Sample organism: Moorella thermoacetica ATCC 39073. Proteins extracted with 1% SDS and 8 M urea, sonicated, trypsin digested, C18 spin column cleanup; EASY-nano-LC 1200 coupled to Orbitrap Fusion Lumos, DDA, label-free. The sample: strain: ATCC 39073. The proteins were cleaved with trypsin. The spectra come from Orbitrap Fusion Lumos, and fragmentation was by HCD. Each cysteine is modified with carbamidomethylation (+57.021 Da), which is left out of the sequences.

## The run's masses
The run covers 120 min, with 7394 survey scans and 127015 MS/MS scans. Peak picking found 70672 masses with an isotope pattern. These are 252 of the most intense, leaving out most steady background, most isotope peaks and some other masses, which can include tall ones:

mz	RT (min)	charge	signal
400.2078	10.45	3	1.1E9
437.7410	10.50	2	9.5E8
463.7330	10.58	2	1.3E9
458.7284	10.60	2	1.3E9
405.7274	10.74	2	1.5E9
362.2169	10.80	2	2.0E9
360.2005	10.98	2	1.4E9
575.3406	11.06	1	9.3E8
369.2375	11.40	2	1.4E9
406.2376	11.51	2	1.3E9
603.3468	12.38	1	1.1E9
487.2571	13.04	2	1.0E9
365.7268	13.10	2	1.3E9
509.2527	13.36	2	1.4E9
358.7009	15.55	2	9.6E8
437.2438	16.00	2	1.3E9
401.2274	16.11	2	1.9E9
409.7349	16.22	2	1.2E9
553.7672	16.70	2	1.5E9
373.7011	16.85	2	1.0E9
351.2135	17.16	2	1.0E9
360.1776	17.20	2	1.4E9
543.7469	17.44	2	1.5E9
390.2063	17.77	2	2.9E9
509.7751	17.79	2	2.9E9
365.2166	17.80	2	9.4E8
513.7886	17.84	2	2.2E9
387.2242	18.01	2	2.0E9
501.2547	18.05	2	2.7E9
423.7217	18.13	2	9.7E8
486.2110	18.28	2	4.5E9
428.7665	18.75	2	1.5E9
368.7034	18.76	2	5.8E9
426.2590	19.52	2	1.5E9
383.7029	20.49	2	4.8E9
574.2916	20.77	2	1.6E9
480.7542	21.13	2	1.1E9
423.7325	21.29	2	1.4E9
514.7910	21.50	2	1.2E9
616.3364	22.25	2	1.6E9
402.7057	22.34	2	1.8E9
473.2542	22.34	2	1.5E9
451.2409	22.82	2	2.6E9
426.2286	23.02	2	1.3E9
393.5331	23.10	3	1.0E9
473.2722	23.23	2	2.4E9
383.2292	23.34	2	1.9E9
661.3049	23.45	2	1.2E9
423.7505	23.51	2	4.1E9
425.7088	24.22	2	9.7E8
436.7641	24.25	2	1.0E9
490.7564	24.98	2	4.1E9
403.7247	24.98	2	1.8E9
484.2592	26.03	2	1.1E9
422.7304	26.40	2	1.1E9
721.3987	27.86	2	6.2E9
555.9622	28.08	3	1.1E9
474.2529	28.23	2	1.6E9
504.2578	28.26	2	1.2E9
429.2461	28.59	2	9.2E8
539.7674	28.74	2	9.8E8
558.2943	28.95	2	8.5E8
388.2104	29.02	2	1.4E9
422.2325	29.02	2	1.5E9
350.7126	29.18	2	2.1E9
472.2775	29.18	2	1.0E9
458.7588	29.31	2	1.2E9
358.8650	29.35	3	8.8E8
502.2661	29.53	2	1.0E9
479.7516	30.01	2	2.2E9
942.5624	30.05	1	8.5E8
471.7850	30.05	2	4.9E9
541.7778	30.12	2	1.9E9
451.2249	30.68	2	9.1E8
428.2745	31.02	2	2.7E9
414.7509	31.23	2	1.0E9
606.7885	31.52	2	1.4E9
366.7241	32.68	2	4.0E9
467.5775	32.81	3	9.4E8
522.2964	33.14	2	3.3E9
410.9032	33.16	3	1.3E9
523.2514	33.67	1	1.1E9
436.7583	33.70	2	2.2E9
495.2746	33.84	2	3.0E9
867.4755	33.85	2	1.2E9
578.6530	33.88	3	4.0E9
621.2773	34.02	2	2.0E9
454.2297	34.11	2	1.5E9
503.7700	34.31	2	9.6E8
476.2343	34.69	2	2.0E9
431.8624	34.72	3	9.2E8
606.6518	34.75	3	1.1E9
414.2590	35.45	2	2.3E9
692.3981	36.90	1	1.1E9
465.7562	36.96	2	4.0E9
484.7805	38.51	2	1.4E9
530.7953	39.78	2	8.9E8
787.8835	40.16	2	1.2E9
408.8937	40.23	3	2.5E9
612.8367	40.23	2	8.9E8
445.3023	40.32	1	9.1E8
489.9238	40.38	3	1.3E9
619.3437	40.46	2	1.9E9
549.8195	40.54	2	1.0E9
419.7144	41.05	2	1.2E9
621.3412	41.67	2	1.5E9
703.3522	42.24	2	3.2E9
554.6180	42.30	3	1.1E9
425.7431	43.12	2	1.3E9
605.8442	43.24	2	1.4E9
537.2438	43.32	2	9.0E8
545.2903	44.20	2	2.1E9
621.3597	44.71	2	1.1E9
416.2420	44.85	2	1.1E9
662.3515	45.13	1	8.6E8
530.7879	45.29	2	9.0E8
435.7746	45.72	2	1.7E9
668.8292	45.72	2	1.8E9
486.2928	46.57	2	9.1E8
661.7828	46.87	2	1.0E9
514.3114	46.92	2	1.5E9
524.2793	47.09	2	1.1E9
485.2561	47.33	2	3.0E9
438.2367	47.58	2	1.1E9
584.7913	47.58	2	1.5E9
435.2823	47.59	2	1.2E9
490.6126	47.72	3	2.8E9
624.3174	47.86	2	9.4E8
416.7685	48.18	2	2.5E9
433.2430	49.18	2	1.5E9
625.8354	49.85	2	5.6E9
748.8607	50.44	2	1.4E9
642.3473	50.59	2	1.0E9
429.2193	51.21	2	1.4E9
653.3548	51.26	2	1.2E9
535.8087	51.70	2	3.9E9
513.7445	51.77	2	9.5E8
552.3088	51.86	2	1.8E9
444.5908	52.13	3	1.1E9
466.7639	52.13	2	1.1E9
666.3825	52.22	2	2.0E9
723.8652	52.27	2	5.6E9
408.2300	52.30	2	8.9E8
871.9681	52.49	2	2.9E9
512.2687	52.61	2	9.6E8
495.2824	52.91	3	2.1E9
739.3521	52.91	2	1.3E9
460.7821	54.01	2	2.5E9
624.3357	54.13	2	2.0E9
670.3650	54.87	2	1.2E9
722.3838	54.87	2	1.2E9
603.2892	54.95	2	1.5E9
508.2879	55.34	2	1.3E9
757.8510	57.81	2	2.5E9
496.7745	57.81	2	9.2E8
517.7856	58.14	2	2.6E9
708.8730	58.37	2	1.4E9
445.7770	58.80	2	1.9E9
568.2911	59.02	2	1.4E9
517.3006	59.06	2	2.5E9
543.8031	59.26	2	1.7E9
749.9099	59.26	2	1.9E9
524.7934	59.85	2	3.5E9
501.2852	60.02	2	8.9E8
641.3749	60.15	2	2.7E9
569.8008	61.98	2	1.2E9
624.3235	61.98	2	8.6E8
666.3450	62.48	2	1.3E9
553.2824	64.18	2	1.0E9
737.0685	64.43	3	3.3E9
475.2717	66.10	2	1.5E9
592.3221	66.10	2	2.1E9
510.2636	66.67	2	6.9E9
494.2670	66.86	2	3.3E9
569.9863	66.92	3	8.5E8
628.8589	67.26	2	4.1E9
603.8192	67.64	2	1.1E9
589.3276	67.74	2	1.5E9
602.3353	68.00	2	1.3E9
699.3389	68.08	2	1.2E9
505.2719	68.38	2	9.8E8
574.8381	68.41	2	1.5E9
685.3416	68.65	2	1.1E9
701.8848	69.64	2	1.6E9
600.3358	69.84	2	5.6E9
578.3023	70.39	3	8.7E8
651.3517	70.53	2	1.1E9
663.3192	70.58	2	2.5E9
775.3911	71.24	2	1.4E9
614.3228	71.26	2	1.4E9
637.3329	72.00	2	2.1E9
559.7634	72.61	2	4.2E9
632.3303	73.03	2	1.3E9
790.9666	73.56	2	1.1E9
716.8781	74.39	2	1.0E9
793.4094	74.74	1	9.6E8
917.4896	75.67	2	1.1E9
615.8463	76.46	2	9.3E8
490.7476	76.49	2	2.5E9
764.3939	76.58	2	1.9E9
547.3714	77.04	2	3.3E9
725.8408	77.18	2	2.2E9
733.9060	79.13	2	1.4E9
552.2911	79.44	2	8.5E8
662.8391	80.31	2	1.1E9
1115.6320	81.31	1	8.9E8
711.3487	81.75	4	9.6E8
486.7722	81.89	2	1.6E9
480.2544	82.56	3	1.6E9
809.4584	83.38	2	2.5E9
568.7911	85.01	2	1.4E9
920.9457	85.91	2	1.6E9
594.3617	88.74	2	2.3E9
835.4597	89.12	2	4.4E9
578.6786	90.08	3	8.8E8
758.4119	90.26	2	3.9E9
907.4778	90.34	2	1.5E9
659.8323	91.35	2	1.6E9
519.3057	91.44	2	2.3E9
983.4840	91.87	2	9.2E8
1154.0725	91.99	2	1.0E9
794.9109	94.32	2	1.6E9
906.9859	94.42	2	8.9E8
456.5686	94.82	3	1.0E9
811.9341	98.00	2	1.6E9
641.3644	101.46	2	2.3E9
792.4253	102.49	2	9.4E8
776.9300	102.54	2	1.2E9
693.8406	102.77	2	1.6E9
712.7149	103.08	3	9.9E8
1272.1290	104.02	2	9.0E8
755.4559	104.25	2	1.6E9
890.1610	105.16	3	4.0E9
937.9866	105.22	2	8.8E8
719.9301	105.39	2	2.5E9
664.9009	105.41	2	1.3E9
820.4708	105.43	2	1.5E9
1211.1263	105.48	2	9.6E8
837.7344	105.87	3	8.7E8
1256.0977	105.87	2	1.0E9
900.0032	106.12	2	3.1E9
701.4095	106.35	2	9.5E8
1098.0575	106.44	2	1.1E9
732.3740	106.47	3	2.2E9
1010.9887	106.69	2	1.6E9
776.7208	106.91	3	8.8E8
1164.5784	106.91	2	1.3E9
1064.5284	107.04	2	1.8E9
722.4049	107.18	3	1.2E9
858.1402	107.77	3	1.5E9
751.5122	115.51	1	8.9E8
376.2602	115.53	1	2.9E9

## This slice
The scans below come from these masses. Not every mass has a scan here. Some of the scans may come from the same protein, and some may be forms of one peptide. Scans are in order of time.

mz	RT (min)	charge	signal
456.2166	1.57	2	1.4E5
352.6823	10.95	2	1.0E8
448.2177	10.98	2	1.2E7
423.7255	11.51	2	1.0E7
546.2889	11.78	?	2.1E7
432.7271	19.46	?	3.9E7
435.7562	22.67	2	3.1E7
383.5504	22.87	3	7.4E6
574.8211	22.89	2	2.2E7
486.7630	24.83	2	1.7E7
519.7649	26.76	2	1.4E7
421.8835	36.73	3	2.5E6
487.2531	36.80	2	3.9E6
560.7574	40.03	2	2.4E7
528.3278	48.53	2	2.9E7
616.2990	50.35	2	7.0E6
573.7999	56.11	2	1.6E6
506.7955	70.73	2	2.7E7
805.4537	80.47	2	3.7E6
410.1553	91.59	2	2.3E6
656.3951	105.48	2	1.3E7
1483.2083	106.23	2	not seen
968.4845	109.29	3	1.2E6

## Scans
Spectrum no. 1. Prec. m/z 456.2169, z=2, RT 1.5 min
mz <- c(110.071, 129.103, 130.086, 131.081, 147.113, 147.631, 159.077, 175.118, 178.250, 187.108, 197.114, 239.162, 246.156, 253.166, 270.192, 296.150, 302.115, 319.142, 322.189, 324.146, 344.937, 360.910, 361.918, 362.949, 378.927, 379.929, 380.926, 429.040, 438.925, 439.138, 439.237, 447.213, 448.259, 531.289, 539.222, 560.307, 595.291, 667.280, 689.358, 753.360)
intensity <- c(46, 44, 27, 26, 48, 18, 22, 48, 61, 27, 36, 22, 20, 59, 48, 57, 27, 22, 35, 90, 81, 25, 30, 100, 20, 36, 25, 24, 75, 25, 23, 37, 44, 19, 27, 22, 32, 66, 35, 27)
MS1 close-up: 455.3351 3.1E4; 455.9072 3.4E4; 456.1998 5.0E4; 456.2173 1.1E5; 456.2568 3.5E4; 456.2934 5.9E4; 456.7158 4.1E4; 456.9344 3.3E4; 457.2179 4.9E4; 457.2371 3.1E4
Likeliest peptide: GTGTM[+15.9949]TATR
Assignment confidence: confident
Fragment matches:
m/z 131.081: a2
m/z 159.077: b2
m/z 175.118: y1
m/z 447.213: p-H2O^2+
m/z 448.259: y4
m/z 531.289: y5-CH4SO
m/z 595.291: y5
m/z 689.358: y7-CH4SO
m/z 753.360: y7

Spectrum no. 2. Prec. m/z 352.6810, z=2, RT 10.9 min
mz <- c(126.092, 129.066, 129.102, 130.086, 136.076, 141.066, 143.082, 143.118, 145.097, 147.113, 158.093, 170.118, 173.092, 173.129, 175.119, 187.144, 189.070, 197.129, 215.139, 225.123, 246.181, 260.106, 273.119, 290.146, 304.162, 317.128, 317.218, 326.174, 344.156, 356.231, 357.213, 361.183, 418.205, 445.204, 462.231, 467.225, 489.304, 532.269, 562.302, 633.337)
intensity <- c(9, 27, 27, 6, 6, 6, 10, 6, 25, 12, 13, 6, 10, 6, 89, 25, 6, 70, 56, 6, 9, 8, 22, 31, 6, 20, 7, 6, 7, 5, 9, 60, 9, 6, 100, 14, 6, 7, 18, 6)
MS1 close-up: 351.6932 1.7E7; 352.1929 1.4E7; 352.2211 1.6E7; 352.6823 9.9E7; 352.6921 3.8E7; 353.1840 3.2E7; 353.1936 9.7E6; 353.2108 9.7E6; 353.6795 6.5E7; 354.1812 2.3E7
Likeliest peptide: unidentified

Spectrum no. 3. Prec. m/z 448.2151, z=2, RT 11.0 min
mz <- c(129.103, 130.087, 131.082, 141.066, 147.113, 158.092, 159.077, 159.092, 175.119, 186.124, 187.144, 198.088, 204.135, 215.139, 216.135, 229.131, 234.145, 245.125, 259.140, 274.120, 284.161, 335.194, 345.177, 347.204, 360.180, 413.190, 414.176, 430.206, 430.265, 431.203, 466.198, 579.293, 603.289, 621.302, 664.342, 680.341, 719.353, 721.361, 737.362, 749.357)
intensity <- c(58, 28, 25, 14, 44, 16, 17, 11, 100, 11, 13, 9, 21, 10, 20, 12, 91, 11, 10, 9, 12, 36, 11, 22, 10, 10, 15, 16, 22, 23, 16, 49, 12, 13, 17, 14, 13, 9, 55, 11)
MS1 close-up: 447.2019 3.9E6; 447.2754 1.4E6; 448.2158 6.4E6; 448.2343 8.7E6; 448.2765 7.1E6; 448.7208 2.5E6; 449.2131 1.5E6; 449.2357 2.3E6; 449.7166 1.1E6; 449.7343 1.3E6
Against scan 1, this peptide measures about 16.00 Da lighter. Recurring here: scan 1's b2 and y1. Shifted by that mass: scan 1's y5 to 579.293, y7 to 737.362.
Likeliest peptide: GTGTMTATR
Assignment confidence: fairly confident
Fragment matches:
m/z 131.082: a2
m/z 141.066: b2-H2O
m/z 158.092: y1-NH3
m/z 159.077: b2
m/z 175.119: y1
m/z 198.088: b3-H2O
m/z 259.140: y2-NH3
m/z 347.204: y3
m/z 360.180: y7-H2O^2+
m/z 579.293: y5
m/z 680.341: y6
m/z 719.353: y7-H2O
m/z 737.362: y7

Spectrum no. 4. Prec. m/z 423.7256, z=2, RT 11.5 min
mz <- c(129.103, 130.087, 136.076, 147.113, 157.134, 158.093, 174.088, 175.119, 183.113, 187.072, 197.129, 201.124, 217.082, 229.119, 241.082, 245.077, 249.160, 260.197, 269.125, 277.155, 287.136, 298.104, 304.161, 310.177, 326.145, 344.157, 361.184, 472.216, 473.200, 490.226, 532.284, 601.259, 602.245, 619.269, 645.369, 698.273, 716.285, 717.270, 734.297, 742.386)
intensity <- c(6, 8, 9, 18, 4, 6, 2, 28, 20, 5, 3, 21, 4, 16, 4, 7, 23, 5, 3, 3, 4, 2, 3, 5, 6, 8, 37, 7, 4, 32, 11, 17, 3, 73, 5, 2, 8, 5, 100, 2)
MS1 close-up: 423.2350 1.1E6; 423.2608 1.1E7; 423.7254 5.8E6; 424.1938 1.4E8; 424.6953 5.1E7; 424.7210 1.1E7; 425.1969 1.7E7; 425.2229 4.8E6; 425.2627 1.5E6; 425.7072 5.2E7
Likeliest peptide: NSLSQAAR
Assignment confidence: fairly confident
Fragment matches:
m/z 158.093: y1-NH3
m/z 174.088: a2
m/z 175.119: y1
m/z 532.284: y5
m/z 645.369: y6
Likely also present: LDEEGER [z=2] - b2 229.119, y2 304.161, y3 361.184, y4 490.226, y5 619.269, y6 734.297

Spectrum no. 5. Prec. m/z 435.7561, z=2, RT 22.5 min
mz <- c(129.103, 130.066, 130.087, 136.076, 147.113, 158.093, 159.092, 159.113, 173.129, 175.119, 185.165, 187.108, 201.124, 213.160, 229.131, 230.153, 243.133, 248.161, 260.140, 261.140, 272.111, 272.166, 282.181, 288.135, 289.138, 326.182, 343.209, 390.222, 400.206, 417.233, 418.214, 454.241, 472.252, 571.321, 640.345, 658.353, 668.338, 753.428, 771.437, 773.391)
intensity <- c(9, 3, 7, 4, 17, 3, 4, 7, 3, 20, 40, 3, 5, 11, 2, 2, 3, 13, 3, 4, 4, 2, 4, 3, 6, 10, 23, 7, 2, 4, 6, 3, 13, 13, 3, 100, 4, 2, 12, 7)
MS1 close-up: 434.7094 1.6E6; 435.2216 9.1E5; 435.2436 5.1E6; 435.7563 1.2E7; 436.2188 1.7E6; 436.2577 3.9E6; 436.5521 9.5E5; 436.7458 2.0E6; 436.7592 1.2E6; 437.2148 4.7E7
Likeliest peptide: VLSVEPAR
Assignment confidence: confident
Fragment matches:
m/z 158.093: y1-NH3
m/z 159.113: SV-CO internal
m/z 173.129: LS-CO internal
m/z 175.119: y1
m/z 185.165: a2
m/z 187.108: SV internal
m/z 201.124: LS internal
m/z 213.160: b2
m/z 229.131: y2-NH3
m/z 282.181: b3-H2O
m/z 326.182: y3-NH3
m/z 343.209: y3
m/z 454.241: y4-H2O
m/z 472.252: y4
m/z 571.321: y5
m/z 640.345: y6-H2O
m/z 658.353: y6
m/z 753.428: y7-H2O
m/z 771.437: y7

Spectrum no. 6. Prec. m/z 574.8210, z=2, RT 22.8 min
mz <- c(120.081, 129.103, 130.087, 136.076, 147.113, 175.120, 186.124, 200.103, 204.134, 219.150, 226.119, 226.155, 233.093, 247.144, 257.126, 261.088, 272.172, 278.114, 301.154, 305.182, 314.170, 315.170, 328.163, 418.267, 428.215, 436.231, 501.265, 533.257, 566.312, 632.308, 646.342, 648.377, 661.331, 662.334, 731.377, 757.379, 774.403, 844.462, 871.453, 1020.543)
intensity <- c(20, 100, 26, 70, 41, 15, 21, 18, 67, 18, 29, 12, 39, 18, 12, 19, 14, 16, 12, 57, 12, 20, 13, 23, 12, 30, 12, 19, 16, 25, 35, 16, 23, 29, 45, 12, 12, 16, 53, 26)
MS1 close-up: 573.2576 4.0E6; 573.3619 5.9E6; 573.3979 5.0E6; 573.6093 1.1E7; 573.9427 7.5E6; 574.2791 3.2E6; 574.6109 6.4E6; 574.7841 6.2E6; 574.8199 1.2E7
Likeliest peptide: KGDTVMVITGK
Assignment confidence: confident
Fragment matches:
m/z 129.103: y1-H2O
m/z 130.087: y1-NH3
m/z 147.113: y1
m/z 186.124: b2
m/z 204.134: y2
m/z 301.154: b3
m/z 305.182: y3
m/z 418.267: y4
m/z 501.265: b5
m/z 566.312: p-NH3^2+
m/z 632.308: b6
m/z 648.377: y6
m/z 731.377: b7
m/z 844.462: b8
m/z 1020.543: y10

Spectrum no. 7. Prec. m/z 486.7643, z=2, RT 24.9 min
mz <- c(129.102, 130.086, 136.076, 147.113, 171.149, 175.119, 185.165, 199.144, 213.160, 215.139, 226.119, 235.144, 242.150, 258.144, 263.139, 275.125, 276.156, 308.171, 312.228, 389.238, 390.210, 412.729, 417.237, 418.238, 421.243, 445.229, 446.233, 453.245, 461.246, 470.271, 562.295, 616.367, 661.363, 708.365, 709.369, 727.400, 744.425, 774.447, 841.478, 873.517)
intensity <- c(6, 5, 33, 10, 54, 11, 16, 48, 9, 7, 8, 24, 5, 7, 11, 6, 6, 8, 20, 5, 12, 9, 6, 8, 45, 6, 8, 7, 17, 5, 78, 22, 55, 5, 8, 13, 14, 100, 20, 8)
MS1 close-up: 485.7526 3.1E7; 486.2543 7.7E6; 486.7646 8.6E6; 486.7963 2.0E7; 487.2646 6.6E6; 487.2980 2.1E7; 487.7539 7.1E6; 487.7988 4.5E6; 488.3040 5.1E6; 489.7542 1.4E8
Likeliest peptide: MPQGGIIEK
Assignment confidence: confident
Fragment matches:
m/z 129.102: y1-H2O
m/z 130.086: y1-NH3
m/z 147.113: y1
m/z 258.144: y2-H2O
m/z 276.156: y2
m/z 389.238: y3
m/z 412.729: y8-NH3^2+
m/z 421.243: y8^2+
m/z 453.245: PQGGI internal
m/z 616.367: y6
m/z 727.400: y7-NH3
m/z 744.425: y7
m/z 841.478: y8
Likely also present: VVLVTAGGTR [z=2] - y1 175.119, b2 199.144, b3 312.228, y4 390.210, y5 461.246, y6 562.295, y7 661.363, y8 774.447, y9 873.517

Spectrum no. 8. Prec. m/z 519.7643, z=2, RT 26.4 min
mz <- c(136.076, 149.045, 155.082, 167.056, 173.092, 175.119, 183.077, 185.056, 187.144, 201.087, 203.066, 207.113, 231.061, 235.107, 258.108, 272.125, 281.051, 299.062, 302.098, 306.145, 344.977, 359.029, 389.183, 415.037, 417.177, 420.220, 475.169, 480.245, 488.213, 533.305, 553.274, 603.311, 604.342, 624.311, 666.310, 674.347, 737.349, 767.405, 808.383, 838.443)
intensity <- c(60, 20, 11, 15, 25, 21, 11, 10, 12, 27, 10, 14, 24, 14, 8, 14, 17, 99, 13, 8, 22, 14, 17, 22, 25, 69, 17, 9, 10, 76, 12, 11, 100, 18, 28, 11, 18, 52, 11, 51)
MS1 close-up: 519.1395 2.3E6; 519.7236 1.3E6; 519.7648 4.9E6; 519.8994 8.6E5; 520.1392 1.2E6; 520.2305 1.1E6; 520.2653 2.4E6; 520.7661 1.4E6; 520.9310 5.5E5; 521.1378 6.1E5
Likeliest peptide: EAAYALGSTR
Assignment confidence: confident
Fragment matches:
m/z 136.076: immonium Y
m/z 173.092: a2
m/z 175.119: y1
m/z 183.077: b2-H2O
m/z 201.087: b2
m/z 207.113: AY-CO internal
m/z 235.107: AY internal
m/z 272.125: b3
m/z 306.145: AAY internal
m/z 417.177: b4-H2O
m/z 420.220: y4
m/z 488.213: b5-H2O
m/z 533.305: y5
m/z 604.342: y6
m/z 767.405: y7
m/z 838.443: y8
Likely also present: DDAAGEAFDK [z=2] - b2 231.061, b3 302.098, y4 480.245, y6 666.310, y7 737.349, y8 808.383

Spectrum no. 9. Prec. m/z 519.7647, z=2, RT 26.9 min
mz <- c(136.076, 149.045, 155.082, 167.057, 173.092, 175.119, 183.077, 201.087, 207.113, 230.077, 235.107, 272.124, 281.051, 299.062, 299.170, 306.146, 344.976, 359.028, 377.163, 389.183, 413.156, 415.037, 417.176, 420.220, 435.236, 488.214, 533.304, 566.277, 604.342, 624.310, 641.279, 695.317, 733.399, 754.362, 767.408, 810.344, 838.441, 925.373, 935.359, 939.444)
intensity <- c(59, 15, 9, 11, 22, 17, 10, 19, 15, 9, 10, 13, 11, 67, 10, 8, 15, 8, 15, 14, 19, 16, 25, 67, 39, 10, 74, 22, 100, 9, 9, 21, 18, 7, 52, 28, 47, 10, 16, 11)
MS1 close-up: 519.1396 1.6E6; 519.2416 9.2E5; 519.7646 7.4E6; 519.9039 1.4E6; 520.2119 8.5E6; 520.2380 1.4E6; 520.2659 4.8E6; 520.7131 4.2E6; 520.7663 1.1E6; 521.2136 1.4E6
Same precursor as scan 8 and at about the same time. The peaks in common include scan 8's b2, b3, y1, y4, y5, y6, y7 and y8.
Likeliest peptide: EAAYALGSTR
Assignment confidence: confident
Fragment matches:
m/z 136.076: immonium Y
m/z 173.092: a2
m/z 175.119: y1
m/z 183.077: b2-H2O
m/z 201.087: b2
m/z 207.113: AY-CO internal
m/z 235.107: AY internal
m/z 272.124: b3
m/z 306.146: AAY internal
m/z 417.176: b4-H2O
m/z 420.220: y4
m/z 488.214: b5-H2O
m/z 533.304: y5
m/z 604.342: y6
m/z 767.408: y7
m/z 838.441: y8
Likely also present: NDDEMPYR [z=2] - b2 230.077, y3 435.236, y4 566.277, y5 695.317, y6 810.344, y7 925.373

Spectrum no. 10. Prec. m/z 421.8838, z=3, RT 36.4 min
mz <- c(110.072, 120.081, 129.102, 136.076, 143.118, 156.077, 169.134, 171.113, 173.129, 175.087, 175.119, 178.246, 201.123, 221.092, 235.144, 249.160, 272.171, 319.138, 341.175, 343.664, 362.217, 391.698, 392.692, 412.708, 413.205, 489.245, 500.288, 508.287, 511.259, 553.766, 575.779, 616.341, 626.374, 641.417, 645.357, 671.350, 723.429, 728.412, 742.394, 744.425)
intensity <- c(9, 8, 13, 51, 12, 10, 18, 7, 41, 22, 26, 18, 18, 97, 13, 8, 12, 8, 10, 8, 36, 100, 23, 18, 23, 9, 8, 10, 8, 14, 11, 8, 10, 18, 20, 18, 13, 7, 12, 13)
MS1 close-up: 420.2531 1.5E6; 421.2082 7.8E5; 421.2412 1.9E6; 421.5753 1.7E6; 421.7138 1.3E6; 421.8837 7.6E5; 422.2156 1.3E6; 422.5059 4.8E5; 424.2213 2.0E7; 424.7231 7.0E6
Likeliest peptide: no confident match

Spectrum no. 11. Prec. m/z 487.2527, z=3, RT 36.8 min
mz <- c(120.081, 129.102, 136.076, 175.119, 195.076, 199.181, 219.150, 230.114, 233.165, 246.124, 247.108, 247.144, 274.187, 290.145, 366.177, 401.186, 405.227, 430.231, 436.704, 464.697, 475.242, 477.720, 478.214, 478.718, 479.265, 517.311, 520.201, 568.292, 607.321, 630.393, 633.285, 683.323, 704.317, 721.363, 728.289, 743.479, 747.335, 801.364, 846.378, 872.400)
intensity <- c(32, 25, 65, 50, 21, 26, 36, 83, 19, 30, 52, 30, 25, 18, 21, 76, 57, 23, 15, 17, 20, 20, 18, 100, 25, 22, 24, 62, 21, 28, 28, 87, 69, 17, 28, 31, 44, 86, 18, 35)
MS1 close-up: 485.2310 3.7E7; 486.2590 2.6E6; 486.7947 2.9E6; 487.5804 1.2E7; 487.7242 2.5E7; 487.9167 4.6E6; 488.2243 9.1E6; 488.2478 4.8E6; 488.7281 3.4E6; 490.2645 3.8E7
Likeliest peptide: no confident match

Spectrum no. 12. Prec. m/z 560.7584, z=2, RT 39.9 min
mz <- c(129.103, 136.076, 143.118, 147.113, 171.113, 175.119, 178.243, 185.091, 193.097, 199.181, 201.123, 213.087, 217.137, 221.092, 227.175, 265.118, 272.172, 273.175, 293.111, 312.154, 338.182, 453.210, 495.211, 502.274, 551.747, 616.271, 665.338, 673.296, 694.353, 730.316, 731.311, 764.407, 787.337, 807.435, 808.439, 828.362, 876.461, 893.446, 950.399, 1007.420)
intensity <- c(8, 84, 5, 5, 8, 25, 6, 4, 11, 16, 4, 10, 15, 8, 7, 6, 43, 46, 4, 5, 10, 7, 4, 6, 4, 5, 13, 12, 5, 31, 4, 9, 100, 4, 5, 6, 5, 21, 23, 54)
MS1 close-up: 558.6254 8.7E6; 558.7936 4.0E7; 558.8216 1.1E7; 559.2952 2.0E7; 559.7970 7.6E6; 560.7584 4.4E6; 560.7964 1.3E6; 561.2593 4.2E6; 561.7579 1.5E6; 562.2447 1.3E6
Likeliest peptide: LGYGGGYYDR
Assignment confidence: confident
Fragment matches:
m/z 136.076: immonium Y
m/z 143.118: a2
m/z 171.113: b2
m/z 175.119: y1
m/z 193.097: GY-CO internal
m/z 221.092: GY internal
m/z 453.210: y3
m/z 495.211: y9-H2O^2+
m/z 551.747: p-H2O^2+
m/z 616.271: y4
m/z 673.296: y5
m/z 730.316: y6
m/z 787.337: y7
m/z 950.399: y8
m/z 1007.420: y9

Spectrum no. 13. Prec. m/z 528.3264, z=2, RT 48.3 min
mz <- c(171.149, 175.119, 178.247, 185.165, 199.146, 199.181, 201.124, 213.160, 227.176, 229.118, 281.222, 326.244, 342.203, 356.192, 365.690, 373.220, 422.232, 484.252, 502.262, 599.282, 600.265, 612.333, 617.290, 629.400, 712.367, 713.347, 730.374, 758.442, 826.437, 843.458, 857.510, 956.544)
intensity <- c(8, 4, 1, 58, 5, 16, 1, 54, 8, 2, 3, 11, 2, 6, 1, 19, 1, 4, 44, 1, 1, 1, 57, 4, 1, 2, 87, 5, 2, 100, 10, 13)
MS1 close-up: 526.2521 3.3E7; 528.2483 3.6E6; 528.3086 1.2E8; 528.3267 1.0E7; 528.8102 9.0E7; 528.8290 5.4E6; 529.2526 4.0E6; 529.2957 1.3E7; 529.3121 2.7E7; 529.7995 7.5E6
Likeliest peptide: VVVEGVNIVK
Assignment confidence: fairly confident
Fragment matches:
m/z 171.149: a2
m/z 199.146: b2
m/z 629.400: y6
m/z 758.442: y7
m/z 857.510: y8
Likely also present: VLILDEPTR [z=2] - y1 175.119, b2 213.160, b3 326.244, y3 373.220, y4 502.262, y5 617.290, y6 730.374, y7 843.458, y8 956.544

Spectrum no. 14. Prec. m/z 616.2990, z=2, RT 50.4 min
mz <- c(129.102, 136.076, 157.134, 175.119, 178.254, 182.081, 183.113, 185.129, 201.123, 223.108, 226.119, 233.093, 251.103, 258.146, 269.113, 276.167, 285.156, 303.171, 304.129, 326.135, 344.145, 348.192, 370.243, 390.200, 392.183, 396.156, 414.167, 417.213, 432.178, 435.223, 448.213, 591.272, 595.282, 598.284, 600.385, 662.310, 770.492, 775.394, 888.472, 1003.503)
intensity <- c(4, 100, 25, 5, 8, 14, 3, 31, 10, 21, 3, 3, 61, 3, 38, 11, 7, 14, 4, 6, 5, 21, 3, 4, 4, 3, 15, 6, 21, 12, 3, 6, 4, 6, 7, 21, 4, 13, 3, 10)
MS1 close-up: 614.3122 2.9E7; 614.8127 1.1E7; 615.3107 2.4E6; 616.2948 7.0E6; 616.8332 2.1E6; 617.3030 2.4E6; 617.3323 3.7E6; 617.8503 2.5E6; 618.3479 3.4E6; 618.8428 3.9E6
Likeliest peptide: unidentified

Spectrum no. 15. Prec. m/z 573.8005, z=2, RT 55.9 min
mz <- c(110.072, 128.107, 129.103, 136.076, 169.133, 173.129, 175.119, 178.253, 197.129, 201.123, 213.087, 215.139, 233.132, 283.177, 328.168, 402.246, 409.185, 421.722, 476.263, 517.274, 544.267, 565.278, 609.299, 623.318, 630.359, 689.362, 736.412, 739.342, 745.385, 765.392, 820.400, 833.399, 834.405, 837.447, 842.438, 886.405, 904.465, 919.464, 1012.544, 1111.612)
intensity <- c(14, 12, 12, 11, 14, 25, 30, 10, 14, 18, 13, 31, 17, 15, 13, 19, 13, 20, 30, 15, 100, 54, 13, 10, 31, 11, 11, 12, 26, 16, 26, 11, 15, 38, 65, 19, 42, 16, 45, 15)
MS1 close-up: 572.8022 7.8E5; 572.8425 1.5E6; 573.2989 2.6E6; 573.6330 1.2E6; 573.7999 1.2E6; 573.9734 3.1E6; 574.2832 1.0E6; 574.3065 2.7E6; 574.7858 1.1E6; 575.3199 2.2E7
Likeliest peptide: EIGGGGSLPGFR
Assignment confidence: tentative
Fragment matches:
m/z 175.119: y1
m/z 215.139: a2
m/z 476.263: y4
m/z 565.278: p-NH3^2+
m/z 904.465: y10

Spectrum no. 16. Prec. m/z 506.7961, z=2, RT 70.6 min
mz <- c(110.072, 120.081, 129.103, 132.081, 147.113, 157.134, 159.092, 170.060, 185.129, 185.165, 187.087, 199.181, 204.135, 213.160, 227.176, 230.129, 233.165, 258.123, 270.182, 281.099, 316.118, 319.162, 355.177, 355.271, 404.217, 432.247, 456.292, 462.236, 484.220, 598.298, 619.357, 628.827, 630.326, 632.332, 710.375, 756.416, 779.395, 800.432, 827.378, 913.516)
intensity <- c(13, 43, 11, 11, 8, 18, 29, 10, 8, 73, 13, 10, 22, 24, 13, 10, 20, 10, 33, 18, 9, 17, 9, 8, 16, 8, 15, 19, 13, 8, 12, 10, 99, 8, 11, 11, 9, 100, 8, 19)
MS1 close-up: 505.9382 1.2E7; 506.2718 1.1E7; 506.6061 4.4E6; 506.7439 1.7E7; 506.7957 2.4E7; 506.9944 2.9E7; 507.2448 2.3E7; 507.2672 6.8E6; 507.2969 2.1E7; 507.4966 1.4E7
Likeliest peptide: VLGLPAWEK
Assignment confidence: confident
Fragment matches:
m/z 129.103: y1-H2O
m/z 147.113: y1
m/z 159.092: immonium W
m/z 185.165: a2
m/z 213.160: b2
m/z 230.129: AW-CO internal
m/z 258.123: AW internal
m/z 270.182: b3
m/z 355.177: PAW internal
m/z 462.236: y3
m/z 484.220: PAWE internal
m/z 630.326: y5
m/z 800.432: y7
m/z 913.516: y8

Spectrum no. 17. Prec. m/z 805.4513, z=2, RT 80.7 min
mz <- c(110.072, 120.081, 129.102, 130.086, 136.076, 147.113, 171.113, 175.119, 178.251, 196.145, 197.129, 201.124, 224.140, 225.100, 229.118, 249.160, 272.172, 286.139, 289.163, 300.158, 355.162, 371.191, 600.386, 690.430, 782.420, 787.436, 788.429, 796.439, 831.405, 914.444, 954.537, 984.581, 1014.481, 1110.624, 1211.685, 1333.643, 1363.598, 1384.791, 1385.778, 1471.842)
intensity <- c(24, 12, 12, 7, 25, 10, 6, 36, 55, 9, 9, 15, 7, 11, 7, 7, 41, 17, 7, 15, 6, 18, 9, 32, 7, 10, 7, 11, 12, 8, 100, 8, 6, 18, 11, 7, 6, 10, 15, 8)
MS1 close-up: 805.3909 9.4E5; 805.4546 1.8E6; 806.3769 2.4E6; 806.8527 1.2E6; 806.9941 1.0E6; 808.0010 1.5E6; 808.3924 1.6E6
Likeliest peptide: VADLTGVPAADIVAAAR
Assignment confidence: fairly confident
Fragment matches:
m/z 171.113: b2
m/z 175.119: y1
m/z 286.139: b3
m/z 300.158: ADL internal
m/z 355.162: PAAD internal
m/z 371.191: AADI internal
m/z 600.386: y6
m/z 796.439: p-H2O^2+
m/z 954.537: y10
m/z 1110.624: y12
m/z 1211.685: y13

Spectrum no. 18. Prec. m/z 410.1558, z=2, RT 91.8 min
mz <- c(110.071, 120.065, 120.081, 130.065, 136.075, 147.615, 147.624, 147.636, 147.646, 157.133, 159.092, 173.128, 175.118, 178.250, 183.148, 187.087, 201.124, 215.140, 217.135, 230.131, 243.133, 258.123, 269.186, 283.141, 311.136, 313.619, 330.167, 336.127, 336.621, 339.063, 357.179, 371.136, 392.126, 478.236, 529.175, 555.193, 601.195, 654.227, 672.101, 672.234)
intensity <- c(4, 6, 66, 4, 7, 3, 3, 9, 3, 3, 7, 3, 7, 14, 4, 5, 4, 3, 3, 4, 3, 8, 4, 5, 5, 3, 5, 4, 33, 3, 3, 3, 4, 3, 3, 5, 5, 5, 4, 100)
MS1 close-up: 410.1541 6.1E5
Likeliest peptide: unassigned

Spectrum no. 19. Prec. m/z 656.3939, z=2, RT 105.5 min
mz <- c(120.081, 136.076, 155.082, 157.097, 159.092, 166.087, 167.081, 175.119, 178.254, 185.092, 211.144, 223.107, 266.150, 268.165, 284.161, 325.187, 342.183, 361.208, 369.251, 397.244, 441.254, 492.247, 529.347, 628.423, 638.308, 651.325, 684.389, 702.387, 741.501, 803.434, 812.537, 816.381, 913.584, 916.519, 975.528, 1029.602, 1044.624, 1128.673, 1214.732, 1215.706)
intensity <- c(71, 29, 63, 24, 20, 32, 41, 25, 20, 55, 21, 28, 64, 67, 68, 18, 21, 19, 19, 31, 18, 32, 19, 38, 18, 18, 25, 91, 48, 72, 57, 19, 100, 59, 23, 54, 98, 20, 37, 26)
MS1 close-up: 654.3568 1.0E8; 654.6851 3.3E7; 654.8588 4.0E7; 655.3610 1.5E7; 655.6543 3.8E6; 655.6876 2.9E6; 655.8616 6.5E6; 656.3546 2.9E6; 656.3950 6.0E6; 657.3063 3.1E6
Likeliest peptide: PGIMTAIVLGLAR
Assignment confidence: confident
Fragment matches:
m/z 155.082: b2
m/z 175.119: y1
m/z 268.165: b3
m/z 529.347: y5
m/z 741.501: y7
m/z 812.537: y8
m/z 913.584: y9
m/z 1044.624: y10
m/z 1214.732: y12

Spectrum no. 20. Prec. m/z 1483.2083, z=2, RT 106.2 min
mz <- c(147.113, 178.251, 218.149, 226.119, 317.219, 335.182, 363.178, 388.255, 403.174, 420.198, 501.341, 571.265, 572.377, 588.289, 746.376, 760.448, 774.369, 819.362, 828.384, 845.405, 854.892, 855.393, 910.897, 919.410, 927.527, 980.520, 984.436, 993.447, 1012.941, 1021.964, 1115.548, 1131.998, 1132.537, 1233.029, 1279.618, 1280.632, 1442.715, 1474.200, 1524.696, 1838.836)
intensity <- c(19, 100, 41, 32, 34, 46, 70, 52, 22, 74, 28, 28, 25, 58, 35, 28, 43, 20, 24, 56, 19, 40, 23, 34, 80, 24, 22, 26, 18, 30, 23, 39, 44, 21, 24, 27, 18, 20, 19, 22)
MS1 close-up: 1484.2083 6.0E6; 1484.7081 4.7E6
Likeliest peptide: no reliable match

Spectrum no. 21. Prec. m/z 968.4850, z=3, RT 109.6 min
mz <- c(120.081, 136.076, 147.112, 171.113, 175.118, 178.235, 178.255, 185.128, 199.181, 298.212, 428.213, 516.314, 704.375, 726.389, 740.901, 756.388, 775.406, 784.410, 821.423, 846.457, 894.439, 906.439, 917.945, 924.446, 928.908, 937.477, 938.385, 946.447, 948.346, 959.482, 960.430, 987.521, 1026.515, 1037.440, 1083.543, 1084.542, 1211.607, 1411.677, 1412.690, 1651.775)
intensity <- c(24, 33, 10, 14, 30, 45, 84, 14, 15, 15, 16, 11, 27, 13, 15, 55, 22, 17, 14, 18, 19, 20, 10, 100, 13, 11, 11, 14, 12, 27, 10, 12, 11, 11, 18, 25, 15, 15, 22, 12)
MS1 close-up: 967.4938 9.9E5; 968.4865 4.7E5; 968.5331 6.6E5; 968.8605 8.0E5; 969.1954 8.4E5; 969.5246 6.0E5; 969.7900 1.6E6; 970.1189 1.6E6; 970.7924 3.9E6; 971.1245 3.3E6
Likeliest peptide: unassigned

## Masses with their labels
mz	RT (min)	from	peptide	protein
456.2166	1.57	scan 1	GTGTM[+15.9949]TATR	Phosphate transport system permease protein (Q2RM88)
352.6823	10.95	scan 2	not assigned	-
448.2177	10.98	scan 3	GTGTMTATR	Phosphate transport system permease protein (Q2RM88)
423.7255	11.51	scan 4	NSLSQAAR	5-formyltetrahydrofolate cyclo-ligase (Q2RGK7)
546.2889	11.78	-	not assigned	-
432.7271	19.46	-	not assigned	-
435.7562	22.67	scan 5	VLSVEPAR	rplX
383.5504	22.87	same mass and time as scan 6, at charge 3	KGDTVMVITGK	rplX
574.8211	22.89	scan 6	KGDTVMVITGK	rplX
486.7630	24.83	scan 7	MPQGGIIEK	rplX
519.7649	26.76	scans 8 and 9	EAAYALGSTR	Phosphate transport system permease protein (Q2RM88)
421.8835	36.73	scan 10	not assigned	-
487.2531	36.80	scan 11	not assigned	-
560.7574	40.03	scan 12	LGYGGGYYDR	5-formyltetrahydrofolate cyclo-ligase (Q2RGK7)
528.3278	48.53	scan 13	VVVEGVNIVK	rplX
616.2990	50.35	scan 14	not assigned	-
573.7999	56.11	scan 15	EIGGGGSLPGFR (uncertain)	Nitrate reductase (Quinol-dependent), catalytic subunit (Q2RH80), if the peptide is right
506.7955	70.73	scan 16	VLGLPAWEK	5-formyltetrahydrofolate cyclo-ligase (Q2RGK7)
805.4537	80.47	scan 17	VADLTGVPAADIVAAAR	Nitrate reductase (Quinol-dependent), catalytic subunit (Q2RH80)
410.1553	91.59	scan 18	not assigned	-
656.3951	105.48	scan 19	PGIMTAIVLGLAR	Phosphate transport system permease protein (Q2RM88)
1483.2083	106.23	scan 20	not assigned	-
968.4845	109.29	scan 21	not assigned	-

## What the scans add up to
- Scans 1, 3, 8, 9 and 19: 3 peptides of Phosphate transport system permease protein (Moth_0112, Q2RM88). These scans cover residues 4-12, 194-203 and 217-229 of its 307 residues.
- Scans 4, 12 and 16: 3 peptides of 5-formyltetrahydrofolate cyclo-ligase (Moth_2140, Q2RGK7). These scans cover residues 14-21, 32-40 and 134-143 of its 202 residues.
- Scans 5, 6, 7 and 13: 4 peptides of Large ribosomal subunit protein uL24 (rplX, Q2RFQ8). These scans cover residues 10-20, 28-35, 38-47 and 56-64 of its 108 residues.